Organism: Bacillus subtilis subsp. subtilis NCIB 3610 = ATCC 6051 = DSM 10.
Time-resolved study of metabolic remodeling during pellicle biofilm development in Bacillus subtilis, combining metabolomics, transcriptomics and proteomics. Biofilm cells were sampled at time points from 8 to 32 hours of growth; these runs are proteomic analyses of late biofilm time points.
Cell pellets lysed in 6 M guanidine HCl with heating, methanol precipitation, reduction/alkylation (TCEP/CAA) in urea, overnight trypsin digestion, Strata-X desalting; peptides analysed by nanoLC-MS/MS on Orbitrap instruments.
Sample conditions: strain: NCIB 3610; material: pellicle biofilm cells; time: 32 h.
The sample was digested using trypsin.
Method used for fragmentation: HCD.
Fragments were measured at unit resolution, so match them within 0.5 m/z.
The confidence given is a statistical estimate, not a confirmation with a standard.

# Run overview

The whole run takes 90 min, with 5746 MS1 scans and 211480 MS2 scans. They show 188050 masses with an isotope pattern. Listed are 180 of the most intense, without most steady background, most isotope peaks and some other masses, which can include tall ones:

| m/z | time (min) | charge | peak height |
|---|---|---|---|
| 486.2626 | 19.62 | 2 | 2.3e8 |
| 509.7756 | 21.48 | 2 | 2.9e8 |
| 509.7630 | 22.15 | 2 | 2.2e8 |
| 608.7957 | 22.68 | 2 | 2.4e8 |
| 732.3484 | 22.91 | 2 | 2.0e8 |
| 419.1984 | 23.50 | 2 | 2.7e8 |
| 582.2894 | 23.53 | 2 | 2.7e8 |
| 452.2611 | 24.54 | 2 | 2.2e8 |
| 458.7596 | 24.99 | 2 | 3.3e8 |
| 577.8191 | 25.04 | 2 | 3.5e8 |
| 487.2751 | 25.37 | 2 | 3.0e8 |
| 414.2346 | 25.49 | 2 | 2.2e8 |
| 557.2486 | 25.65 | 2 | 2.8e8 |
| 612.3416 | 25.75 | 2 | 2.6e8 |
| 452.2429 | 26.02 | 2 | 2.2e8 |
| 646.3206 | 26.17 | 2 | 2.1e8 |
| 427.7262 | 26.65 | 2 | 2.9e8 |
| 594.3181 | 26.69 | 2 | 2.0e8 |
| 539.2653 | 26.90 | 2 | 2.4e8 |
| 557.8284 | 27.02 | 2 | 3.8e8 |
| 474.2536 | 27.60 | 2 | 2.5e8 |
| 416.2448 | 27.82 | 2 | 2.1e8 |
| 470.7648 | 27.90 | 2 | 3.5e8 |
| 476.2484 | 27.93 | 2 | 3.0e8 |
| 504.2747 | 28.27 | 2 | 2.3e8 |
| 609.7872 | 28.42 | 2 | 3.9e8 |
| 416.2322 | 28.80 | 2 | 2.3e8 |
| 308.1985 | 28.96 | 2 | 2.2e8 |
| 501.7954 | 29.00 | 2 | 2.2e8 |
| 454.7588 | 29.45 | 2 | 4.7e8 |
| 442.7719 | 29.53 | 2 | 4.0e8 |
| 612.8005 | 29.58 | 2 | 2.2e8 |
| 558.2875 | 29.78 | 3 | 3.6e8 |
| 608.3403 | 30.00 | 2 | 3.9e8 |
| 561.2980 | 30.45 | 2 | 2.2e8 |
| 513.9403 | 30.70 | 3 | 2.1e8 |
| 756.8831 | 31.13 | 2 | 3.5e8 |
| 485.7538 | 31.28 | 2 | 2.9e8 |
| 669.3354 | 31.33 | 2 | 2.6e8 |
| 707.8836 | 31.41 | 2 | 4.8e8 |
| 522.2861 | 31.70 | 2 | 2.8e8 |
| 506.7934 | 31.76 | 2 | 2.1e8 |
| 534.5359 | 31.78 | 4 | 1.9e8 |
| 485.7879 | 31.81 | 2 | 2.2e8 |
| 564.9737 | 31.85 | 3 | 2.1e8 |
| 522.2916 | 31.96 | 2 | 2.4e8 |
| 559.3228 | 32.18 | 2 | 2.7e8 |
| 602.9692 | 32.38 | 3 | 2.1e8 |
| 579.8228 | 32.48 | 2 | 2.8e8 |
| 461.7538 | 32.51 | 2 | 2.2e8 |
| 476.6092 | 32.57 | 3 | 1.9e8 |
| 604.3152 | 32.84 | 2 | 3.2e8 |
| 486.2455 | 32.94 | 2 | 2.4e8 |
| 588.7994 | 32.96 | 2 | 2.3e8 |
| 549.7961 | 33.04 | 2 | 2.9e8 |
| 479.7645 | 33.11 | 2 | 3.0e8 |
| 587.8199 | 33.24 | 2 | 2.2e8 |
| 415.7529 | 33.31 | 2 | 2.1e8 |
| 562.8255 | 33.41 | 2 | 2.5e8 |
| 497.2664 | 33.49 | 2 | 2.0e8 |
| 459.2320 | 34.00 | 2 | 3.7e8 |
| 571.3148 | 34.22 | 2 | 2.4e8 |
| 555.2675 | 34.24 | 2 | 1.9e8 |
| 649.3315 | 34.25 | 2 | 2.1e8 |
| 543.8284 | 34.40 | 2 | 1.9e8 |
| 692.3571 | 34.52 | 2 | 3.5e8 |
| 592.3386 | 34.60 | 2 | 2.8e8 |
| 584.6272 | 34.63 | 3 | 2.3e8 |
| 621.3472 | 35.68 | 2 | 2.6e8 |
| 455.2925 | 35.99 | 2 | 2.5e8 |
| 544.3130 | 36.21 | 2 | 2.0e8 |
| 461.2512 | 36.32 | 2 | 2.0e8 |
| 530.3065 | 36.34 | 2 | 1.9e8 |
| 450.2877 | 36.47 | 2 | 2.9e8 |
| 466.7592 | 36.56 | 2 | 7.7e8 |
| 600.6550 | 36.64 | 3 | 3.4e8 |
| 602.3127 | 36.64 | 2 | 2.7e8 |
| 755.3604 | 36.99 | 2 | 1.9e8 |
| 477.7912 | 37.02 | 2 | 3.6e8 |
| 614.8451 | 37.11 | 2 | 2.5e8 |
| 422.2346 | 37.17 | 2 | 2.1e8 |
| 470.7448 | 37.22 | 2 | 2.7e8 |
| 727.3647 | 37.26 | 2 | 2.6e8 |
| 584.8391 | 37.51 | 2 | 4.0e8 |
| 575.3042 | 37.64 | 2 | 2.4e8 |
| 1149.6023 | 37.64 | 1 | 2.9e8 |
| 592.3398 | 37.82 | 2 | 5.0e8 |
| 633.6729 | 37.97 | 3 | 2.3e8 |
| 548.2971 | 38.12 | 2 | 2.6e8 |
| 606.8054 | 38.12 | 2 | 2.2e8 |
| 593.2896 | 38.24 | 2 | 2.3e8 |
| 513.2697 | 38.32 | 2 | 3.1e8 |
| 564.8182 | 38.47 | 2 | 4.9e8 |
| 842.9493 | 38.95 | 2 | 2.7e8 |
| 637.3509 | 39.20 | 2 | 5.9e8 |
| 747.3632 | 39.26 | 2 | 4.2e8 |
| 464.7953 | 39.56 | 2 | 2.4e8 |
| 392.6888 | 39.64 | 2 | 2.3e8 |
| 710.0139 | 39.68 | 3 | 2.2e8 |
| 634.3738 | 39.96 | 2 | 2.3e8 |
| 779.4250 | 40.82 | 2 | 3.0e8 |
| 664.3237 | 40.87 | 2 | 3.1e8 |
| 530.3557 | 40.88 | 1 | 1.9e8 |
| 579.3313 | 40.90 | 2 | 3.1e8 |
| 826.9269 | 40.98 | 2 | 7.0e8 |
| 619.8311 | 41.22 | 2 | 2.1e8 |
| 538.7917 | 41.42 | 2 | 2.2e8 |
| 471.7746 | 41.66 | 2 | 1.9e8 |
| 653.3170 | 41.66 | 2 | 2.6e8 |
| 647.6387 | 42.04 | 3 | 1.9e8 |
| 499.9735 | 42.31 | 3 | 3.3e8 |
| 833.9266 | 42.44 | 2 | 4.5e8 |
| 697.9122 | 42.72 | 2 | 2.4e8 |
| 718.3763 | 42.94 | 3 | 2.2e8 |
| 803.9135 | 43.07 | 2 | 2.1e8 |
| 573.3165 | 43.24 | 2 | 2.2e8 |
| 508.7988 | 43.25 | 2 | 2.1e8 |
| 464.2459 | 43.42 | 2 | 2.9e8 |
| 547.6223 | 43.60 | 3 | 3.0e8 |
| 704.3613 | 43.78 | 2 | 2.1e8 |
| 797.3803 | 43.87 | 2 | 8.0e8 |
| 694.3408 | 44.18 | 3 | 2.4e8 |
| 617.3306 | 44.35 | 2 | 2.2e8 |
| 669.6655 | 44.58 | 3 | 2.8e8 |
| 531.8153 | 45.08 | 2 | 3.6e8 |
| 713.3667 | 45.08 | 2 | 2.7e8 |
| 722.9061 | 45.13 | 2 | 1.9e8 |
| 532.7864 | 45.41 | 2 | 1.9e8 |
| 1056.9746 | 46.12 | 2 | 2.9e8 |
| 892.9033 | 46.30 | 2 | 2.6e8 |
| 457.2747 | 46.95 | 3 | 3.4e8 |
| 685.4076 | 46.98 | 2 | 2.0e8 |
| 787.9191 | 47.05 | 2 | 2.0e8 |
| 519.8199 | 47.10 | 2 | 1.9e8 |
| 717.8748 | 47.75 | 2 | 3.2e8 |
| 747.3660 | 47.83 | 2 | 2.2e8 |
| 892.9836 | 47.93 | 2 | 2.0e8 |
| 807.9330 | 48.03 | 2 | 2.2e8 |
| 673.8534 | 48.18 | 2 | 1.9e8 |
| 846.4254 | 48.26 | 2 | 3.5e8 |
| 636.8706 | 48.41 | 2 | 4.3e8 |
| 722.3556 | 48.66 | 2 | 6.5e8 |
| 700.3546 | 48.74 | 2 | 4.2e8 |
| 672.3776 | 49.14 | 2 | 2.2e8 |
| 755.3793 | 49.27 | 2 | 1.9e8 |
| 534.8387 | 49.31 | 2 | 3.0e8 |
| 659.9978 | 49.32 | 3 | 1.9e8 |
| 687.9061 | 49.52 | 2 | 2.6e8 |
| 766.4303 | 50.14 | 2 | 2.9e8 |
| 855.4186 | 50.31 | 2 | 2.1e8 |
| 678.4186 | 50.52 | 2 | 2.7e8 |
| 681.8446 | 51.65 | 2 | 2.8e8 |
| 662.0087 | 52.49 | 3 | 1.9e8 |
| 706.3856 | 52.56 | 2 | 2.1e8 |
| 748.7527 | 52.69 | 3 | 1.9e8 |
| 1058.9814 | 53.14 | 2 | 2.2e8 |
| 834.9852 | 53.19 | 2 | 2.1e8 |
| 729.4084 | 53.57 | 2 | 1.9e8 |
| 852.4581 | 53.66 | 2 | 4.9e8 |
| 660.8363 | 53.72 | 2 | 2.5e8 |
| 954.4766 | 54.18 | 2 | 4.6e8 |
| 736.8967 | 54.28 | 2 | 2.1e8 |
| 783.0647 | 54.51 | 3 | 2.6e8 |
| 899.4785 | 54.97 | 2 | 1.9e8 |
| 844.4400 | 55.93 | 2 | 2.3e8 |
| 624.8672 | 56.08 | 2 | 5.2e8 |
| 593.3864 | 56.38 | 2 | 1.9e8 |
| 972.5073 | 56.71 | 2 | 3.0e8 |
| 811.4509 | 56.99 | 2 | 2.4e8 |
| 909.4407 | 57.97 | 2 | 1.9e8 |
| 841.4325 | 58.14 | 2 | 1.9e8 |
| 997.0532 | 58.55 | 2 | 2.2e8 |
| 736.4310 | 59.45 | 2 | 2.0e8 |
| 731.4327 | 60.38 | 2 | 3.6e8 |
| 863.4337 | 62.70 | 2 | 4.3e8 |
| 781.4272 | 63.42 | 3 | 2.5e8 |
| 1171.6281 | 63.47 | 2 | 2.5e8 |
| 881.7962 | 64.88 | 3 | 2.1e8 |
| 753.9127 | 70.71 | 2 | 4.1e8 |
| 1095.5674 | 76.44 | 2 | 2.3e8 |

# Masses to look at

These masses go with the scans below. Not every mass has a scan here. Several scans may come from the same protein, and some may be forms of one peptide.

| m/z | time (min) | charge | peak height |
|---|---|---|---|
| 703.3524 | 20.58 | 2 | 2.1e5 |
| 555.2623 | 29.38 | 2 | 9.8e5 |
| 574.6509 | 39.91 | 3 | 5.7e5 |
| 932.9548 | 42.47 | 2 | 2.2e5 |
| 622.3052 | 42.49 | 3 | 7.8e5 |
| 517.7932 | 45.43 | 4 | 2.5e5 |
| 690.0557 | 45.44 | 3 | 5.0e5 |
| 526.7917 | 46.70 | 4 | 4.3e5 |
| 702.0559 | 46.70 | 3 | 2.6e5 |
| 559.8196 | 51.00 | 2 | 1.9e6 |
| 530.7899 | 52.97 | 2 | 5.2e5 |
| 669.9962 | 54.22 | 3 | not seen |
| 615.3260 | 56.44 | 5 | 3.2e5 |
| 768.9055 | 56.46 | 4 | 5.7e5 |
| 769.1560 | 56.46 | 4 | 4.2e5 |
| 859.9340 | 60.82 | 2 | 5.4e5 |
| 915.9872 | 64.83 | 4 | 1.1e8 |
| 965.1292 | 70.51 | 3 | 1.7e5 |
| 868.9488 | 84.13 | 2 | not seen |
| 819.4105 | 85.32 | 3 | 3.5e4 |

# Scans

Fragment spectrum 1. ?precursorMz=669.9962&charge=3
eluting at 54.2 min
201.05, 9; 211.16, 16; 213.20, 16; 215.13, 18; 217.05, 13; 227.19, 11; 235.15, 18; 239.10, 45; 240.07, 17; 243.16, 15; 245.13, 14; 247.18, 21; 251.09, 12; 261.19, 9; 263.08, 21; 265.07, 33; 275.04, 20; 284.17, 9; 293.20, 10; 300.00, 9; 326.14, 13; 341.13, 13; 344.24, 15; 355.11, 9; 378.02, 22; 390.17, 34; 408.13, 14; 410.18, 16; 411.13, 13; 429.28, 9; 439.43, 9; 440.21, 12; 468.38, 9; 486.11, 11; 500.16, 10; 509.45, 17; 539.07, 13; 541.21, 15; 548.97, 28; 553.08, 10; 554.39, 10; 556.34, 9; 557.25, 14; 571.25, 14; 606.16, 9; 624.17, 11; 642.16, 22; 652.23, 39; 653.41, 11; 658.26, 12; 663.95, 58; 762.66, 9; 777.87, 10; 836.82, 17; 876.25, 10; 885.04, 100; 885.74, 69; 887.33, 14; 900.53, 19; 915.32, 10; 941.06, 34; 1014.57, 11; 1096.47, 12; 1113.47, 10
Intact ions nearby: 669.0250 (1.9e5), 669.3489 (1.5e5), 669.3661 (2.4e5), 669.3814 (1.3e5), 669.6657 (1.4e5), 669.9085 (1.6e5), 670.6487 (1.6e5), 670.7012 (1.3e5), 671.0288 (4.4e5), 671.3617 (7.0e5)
Fragment ions: no assignments
Candidate: unknown

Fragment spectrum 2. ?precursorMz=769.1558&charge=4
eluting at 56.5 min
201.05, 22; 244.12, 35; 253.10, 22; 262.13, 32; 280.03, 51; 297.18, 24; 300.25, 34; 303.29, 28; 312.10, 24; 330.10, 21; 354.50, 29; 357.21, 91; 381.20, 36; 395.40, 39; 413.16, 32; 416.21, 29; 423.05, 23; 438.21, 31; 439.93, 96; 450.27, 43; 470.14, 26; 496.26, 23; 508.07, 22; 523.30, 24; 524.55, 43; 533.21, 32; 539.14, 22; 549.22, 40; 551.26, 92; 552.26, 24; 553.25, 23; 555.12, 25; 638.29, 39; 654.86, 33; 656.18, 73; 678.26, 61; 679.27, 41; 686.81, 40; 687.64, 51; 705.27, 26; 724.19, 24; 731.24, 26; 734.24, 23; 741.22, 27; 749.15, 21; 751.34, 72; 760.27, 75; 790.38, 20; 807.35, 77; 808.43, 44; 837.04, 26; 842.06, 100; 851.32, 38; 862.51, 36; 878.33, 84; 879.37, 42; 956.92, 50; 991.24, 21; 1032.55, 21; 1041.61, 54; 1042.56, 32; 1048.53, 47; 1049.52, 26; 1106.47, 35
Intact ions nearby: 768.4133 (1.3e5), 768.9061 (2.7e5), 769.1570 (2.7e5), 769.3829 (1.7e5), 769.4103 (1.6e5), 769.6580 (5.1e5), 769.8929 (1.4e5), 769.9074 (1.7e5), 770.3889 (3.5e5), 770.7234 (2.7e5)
Fragment ions:
280.03	b3
381.20	b4
438.21	b5
450.27	y3
496.26	y8++ or b10-H2O++
533.21	b6-H2O
549.22	y4
551.26	b6
552.26	b6 iso1
638.29	y12++ or b18+++
678.26	y5
686.81	y13++
731.24	b8-H2O
790.38	y6-NH3
807.35	y6
808.43	y6 iso1
837.04	y15++
851.32	b15++
862.51	b9
878.33	y7
879.37	y7 iso1
956.92	b18++
1032.55	y18++ or b20-H2O++
1041.61	b20++
1048.53	y9
1049.52	y9 iso1
1106.47	y19++
Candidate: AAHTGLPTIFLYDHYPGGIGLAEEVFKR at M+1
Chance of being right: 0.99

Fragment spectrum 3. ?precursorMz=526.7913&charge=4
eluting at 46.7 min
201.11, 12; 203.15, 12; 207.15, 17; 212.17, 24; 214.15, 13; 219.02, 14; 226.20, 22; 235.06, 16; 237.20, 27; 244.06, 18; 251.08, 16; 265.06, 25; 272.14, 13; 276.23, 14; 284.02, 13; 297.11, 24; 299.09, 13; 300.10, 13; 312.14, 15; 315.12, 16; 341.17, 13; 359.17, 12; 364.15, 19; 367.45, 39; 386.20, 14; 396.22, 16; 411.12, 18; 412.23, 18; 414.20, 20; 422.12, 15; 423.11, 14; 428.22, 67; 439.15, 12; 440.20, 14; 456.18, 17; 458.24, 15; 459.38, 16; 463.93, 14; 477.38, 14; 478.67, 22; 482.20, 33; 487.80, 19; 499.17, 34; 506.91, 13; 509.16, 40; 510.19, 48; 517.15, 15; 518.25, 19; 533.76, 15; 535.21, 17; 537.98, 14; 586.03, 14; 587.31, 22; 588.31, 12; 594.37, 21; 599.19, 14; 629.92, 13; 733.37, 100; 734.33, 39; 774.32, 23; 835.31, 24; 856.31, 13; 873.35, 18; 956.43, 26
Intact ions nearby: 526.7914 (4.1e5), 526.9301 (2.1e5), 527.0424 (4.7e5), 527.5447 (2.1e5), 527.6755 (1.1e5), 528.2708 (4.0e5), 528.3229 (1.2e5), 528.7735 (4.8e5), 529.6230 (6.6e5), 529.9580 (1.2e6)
Fragment ions:
367.45	y6++
439.15	b4
487.80	b9++
535.21	y4
594.37	b11++
629.92	b12++
733.37	y6
734.33	y6 iso1
774.32	b7
873.35	b8
Candidate: TSLHYGDVTVNALPTIFKK
Chance of being right: 0.99

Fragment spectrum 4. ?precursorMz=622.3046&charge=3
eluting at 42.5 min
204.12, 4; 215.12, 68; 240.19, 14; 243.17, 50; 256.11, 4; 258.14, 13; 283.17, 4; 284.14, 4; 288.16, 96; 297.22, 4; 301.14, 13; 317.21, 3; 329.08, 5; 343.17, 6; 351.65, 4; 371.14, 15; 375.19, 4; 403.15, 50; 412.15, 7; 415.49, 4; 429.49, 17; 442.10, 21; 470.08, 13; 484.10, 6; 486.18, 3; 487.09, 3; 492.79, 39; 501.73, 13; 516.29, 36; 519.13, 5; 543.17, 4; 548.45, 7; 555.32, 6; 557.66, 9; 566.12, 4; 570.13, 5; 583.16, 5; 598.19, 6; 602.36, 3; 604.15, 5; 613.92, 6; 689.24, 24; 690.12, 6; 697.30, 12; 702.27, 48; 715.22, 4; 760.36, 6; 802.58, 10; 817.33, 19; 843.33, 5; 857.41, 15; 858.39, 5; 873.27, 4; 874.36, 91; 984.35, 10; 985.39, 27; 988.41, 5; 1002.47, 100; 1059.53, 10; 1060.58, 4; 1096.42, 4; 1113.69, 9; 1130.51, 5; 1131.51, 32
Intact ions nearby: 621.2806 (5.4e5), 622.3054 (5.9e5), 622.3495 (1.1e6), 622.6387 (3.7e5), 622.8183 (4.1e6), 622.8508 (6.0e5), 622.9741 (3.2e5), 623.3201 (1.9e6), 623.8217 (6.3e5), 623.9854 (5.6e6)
Fragment ions:
288.16	y2
301.14	b2
375.19	y3
429.49	y8++
602.36	y5
689.24	y6 or b12++
760.36	y7
843.33	b7-H2O
857.41	y8
858.39	y8 iso1
Candidate: YHWASESFPASNISLR
Chance of being right: 0.90

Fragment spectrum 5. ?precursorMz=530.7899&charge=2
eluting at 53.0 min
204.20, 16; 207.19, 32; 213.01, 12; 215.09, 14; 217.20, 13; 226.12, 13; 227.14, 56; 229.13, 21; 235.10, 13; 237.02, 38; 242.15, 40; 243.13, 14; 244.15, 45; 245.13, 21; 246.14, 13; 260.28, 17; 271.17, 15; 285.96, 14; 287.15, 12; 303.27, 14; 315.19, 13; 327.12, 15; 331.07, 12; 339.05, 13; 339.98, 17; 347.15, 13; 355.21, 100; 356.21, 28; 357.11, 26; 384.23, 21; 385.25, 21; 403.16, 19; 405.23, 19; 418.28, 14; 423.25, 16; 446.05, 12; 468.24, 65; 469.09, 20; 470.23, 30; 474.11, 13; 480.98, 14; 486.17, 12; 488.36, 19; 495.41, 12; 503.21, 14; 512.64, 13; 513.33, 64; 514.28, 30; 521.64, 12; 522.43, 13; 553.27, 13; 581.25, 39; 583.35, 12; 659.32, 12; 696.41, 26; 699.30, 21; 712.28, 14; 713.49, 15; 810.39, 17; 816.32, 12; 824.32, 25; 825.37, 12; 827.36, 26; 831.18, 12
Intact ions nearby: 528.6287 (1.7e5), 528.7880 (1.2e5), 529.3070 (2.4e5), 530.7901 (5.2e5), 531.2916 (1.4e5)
Fragment ions:
227.14	b2
237.02	y2
327.12	a3
355.21	b3
356.21	b3 iso1
468.24	b4
469.09	b4 iso1
521.64	precursor-H2O++
581.25	b5
696.41	b6
816.32	y7-H2O
Candidate: ILQLLDQMS
Chance of being right: 0.99

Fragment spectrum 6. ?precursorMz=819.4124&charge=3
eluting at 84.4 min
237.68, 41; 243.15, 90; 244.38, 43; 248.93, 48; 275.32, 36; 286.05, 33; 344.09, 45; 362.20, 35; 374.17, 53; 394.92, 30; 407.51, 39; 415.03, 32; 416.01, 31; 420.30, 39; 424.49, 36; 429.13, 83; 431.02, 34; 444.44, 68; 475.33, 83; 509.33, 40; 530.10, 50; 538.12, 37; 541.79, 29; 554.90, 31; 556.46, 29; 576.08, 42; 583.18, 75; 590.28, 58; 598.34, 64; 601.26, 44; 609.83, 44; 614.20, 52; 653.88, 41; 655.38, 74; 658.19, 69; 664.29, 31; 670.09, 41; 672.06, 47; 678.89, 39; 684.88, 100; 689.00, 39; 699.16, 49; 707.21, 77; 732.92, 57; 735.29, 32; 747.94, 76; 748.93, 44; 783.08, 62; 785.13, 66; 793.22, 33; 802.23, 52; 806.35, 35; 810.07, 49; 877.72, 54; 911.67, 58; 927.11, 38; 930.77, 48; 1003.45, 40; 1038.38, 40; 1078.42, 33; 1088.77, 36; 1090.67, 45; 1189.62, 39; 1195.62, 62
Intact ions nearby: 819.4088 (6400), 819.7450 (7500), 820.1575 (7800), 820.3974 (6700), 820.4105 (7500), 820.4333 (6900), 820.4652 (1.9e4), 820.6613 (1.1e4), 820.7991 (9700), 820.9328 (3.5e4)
Fragment ions:
243.15	b2
429.13	b4
541.79	y11-H2O++
658.19	y7
678.89	b12++
735.29	b13++
785.13	b14++
Candidate: ELGEQLTGKPM[Oxidation]RLVDDNGAPSGR
Chance of being right: 0.50

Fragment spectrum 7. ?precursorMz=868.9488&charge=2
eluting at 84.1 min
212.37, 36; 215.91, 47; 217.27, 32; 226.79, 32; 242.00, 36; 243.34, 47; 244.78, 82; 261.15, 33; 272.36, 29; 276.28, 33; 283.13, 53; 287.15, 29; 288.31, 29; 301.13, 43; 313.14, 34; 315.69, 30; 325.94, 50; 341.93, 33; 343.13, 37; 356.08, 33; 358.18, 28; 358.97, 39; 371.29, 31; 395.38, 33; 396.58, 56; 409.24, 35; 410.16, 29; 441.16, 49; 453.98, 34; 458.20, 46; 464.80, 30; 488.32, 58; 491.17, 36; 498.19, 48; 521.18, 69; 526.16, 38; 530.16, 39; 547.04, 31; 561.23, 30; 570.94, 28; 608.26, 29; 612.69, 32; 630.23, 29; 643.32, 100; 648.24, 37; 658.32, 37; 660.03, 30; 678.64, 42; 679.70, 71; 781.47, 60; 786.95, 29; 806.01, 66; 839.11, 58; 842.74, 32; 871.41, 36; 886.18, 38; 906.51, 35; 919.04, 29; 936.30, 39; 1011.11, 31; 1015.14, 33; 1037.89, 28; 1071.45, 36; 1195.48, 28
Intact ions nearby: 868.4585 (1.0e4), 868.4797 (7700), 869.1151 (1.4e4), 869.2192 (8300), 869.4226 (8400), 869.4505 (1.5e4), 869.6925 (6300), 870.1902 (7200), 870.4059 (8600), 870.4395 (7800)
Fragment ions: no assignments
Candidate: no peptide assigned

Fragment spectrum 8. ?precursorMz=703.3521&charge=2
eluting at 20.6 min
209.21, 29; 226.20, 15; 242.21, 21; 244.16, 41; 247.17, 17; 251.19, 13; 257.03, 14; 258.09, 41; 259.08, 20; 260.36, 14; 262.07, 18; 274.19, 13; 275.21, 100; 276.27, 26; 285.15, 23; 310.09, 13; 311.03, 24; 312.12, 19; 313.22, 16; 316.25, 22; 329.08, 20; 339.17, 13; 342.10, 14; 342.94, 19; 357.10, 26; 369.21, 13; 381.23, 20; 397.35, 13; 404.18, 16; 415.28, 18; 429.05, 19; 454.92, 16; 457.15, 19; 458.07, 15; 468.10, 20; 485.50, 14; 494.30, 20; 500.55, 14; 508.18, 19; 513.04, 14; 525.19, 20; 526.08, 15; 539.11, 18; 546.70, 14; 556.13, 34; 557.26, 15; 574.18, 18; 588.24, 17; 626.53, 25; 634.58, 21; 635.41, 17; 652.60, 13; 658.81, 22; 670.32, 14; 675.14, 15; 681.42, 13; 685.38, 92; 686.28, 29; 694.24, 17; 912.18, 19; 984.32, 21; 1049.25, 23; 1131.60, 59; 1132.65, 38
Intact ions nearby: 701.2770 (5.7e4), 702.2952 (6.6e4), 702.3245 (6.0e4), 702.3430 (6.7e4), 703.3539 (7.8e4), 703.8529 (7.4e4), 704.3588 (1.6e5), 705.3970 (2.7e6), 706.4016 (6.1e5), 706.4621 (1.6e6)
Fragment ions:
226.20	b2-H2O
244.16	b2
262.07	y2
329.08	a3
339.17	b3-H2O
357.10	b3
494.30	b4
508.18	y4-H2O
525.19	y9++
670.32	y6
694.24	precursor-H2O++
Candidate: KDIHELSGYTDK
Chance of being right: 0.95

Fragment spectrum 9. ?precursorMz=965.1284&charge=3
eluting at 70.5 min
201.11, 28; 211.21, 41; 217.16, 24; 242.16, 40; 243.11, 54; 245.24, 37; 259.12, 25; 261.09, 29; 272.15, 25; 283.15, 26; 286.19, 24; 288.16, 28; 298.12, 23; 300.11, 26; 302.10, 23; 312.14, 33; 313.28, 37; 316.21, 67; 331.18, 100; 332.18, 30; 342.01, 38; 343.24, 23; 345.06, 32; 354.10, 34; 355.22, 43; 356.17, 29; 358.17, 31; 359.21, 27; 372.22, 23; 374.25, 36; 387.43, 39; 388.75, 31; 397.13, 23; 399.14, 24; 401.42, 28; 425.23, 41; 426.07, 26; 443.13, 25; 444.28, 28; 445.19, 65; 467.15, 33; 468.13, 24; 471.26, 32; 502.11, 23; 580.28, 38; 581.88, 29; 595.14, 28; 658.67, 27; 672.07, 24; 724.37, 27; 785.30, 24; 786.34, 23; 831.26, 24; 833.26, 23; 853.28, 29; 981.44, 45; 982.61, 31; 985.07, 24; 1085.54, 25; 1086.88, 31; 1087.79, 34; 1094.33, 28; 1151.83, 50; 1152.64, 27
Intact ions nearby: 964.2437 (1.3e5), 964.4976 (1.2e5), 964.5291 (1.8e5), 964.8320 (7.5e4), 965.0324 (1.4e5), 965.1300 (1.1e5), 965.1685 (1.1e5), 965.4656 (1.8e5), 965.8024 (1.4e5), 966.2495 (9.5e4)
Fragment ions:
288.16	a3
298.12	b3-H2O or y5++
312.14	y2
316.21	b3
425.23	y3
445.19	b4
595.14	y5
724.37	y6
833.26	b8-H2O
853.28	y7
981.44	y8
982.61	y8 iso1
1085.54	b19++
1087.79	y18++
1094.33	y9
1151.83	y20++
Candidate: ADEEFGAMEVSDILEYLQEEAVLHR
Chance of being right: 0.90

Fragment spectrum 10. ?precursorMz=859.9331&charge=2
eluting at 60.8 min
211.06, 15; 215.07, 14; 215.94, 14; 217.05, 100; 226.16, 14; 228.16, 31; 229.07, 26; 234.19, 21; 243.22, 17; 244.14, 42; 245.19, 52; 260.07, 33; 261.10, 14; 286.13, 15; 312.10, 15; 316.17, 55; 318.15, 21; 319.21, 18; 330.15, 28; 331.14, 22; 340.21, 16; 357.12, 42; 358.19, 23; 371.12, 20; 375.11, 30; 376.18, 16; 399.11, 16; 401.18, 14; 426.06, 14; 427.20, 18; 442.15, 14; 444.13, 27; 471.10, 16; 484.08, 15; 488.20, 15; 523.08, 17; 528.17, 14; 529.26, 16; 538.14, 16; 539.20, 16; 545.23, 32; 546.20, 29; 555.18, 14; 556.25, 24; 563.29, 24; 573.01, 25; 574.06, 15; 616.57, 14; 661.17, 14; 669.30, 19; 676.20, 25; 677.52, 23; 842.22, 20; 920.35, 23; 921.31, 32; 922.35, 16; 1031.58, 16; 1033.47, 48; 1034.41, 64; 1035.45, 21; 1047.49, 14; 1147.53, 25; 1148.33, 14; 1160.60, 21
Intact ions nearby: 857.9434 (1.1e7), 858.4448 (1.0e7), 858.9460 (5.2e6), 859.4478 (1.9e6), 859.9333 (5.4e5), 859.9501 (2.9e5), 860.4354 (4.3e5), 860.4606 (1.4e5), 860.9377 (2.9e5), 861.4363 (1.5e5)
Fragment ions:
217.05	b2
260.07	y2
312.10	b3-H2O
330.15	b3
357.12	y3-H2O
375.11	y3
426.06	b4-H2O
427.20	b4-NH3
444.13	b4
488.20	y4
545.23	y5
555.18	b5-H2O
669.30	b6-NH3
676.20	y6
920.35	y8
1033.47	y9
Candidate: SELNEIIDEMGIDIK
Chance of being right: 0.99

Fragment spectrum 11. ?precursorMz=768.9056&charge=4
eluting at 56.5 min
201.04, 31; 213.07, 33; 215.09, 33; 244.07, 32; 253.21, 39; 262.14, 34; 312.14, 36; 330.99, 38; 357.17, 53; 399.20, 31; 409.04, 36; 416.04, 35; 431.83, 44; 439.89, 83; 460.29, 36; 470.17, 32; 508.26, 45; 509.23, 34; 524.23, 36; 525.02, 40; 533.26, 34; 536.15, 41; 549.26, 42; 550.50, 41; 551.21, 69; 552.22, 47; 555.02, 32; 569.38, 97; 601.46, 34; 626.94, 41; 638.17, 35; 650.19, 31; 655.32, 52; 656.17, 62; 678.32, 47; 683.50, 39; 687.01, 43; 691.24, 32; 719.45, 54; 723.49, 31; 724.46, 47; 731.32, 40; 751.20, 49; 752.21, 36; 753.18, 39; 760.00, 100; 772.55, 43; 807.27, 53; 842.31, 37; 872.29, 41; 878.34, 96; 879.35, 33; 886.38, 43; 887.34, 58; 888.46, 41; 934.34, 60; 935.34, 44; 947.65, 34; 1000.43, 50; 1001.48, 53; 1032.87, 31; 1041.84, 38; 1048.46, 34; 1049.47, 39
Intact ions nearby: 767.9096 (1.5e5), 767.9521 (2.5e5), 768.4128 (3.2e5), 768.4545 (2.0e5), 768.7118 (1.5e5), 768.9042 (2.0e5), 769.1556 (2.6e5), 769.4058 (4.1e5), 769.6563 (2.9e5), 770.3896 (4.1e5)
Fragment ions:
431.83	b9++
549.26	y4
551.21	b6
678.32	y5
807.27	y6
878.34	y7
879.35	y7 iso1
1048.46	y9
Candidate: AAHTGLPTIFLYDHYPGGIGLAEEVFKR
Chance of being right: 0.90

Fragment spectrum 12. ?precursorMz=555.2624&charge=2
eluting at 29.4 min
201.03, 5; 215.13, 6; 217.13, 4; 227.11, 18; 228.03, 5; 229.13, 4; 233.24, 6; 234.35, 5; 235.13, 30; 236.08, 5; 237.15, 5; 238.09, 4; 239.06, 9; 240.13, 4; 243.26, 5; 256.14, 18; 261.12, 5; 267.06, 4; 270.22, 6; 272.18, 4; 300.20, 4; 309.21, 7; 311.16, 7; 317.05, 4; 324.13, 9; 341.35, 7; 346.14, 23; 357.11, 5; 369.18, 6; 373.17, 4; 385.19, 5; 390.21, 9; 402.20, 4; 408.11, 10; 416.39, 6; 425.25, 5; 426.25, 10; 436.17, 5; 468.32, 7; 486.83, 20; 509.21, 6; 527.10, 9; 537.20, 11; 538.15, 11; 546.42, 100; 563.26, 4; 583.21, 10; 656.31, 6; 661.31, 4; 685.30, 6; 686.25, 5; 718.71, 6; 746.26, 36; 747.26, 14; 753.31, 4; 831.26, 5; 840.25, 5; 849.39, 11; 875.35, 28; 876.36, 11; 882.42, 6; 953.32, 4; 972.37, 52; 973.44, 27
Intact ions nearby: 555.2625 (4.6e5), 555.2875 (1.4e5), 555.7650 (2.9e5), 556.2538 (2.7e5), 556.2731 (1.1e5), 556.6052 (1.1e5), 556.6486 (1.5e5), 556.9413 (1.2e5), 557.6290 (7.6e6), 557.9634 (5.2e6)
Fragment ions:
217.13	b2-H2O
235.13	b2
346.14	b3-H2O
436.17	y3
486.83	y7++
509.21	b4-H2O
527.10	b4
546.42	precursor-H2O++
583.21	y4
746.26	y5
747.26	y5 iso1
875.35	y6
876.36	y6 iso1
972.37	y7
973.44	y7 iso1
Candidate: HPEYFFNR
Chance of being right: 0.99

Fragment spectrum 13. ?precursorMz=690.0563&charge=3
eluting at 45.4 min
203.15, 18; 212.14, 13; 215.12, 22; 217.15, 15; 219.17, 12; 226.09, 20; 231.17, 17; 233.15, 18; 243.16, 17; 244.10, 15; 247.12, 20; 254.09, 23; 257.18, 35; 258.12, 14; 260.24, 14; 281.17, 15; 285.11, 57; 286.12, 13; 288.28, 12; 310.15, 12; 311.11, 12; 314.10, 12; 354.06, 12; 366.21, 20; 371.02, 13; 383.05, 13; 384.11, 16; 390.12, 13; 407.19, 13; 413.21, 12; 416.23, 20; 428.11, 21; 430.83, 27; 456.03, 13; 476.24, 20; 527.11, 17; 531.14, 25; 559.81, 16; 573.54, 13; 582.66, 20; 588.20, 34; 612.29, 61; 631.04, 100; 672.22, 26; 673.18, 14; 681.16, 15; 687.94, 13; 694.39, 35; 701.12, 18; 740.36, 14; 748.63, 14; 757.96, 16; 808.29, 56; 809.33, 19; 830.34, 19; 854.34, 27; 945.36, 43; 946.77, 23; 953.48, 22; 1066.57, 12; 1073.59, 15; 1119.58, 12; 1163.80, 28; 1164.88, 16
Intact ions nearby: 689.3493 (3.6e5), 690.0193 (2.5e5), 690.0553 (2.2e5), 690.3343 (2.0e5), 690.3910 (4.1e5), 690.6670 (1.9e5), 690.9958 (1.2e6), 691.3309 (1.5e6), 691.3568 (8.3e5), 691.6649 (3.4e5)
Fragment ions:
257.18	a2
285.11	b2
288.28	y2
384.11	b3
531.14	b4
582.66	y10++
612.29	y5
631.04	y11++
687.94	y12++
694.39	b5
740.36	y6
808.29	b6
809.33	b6 iso1
854.34	y7
953.48	y8
1066.57	y9
1163.80	y10
1164.88	y10 iso1
Candidate: HFVFYNPPIVNKPLNIR
Chance of being right: 0.99

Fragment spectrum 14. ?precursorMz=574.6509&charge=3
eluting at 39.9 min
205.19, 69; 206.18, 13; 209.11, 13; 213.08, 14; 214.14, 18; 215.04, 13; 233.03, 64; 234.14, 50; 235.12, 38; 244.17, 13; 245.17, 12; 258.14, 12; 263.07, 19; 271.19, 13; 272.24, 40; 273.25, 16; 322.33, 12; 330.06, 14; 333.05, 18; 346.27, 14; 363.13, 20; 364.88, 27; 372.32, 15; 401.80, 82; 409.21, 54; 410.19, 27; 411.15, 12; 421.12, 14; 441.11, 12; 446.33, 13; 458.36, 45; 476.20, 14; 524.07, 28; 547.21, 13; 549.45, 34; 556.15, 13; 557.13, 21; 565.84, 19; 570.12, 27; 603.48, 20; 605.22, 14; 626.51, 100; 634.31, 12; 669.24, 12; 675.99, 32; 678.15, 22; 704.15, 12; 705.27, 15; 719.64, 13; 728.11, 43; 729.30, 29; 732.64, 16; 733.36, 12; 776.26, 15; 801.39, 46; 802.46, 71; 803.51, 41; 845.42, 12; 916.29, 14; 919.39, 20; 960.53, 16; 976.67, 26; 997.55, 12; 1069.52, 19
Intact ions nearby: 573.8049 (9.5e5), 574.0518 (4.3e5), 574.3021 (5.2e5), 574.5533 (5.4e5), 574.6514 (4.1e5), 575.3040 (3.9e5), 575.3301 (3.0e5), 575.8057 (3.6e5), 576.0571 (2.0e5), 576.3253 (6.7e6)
Fragment ions:
258.14	b3
333.05	y3
372.32	b4
549.45	y10++
626.51	y12++
675.99	y13++
705.27	y6
733.36	y14++
776.26	y7
960.53	y9
Candidate: TGVNVPGHAIAC[Carbamidomethyl]IVVSK
Chance of being right: 0.99

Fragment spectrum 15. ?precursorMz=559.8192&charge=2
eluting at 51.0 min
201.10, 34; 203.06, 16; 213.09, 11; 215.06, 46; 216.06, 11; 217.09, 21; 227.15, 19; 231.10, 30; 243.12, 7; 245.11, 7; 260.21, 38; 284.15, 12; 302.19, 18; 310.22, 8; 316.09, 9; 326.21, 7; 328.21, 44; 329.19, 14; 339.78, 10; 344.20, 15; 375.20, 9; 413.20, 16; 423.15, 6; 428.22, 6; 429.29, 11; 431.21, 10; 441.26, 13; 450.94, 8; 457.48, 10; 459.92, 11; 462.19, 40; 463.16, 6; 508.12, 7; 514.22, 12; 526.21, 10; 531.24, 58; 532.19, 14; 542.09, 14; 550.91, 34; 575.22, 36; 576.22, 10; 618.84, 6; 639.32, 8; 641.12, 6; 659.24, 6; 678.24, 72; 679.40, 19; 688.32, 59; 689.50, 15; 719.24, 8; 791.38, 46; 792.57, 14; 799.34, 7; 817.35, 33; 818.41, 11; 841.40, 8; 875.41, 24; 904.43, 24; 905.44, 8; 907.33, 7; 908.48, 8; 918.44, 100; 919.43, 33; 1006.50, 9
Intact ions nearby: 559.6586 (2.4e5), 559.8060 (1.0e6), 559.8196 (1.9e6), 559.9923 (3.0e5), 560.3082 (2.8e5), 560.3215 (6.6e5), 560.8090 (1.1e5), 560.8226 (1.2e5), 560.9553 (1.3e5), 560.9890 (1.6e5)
Fragment ions:
201.10	b2
243.12	y2-NH3
260.21	y2
284.15	b3-H2O
302.19	b3
375.20	y3
413.20	b4-H2O
431.21	b4
459.92	y8++
462.19	y4
463.16	y4 iso1
526.21	b5-H2O
550.91	precursor-H2O++
575.22	y5
576.22	y5 iso1
639.32	b6-H2O
688.32	y6
689.50	y6 iso1
799.34	y7-H2O
817.35	y7
818.41	y7 iso1
841.40	b8-H2O
918.44	y8
919.43	y8 iso1
Candidate: SLTELISDLK
Chance of being right: 0.99

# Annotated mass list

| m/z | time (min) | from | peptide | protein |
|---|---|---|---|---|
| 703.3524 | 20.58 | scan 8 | KDIHELSGYTDK | gltP |
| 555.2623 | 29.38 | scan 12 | HPEYFFNR | yprA |
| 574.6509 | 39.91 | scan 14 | TGVNVPGHAIAC[Carbamidomethyl]IVVSK | gltP |
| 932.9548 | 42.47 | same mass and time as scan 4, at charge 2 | YHWASESFPASNISLR | yprA |
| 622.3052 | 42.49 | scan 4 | YHWASESFPASNISLR | yprA |
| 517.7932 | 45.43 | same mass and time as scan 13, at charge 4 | HFVFYNPPIVNKPLNIR | yprA |
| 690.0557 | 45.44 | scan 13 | HFVFYNPPIVNKPLNIR | yprA |
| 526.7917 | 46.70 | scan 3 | TSLHYGDVTVNALPTIFKK | yprA |
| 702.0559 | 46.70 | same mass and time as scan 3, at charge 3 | TSLHYGDVTVNALPTIFKK | yprA |
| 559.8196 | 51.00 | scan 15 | SLTELISDLK | yprA |
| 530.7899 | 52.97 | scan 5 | ILQLLDQMS | yprA |
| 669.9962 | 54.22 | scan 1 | unassigned | - |
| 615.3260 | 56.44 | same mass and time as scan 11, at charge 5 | AAHTGLPTIFLYDHYPGGIGLAEEVFKR | yprA |
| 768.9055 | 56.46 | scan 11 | AAHTGLPTIFLYDHYPGGIGLAEEVFKR | yprA |
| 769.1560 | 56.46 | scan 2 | AAHTGLPTIFLYDHYPGGIGLAEEVFKR at M+1 | yprA |
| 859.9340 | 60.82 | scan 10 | SELNEIIDEMGIDIK | yprA |
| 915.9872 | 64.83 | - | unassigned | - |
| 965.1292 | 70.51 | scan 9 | ADEEFGAMEVSDILEYLQEEAVLHR | yprA |
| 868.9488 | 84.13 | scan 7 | unassigned | - |
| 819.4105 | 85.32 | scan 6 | ELGEQLTGKPM[Oxidation]RLVDDNGAPSGR (uncertain) | yprA, if the peptide is right |

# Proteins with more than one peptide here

- Scans 2, 3, 4, 5, 9, 10, 11, 12, 13 and 15: 9 peptides of Uncharacterized ATP-dependent helicase YprA (yprA, P50830). These scans cover residues 5-14, 117-131, 254-270, 410-417, 447-471, 476-491, 582-600, 676-703 and 741-749 of its 749 residues. Scan 6 may belong here too.
- Scans 8 and 14: 2 peptides of Proton/glutamate-aspartate symporter (gltP, P39817). These scans cover residues 109-120 and 378-394 of its 414 residues.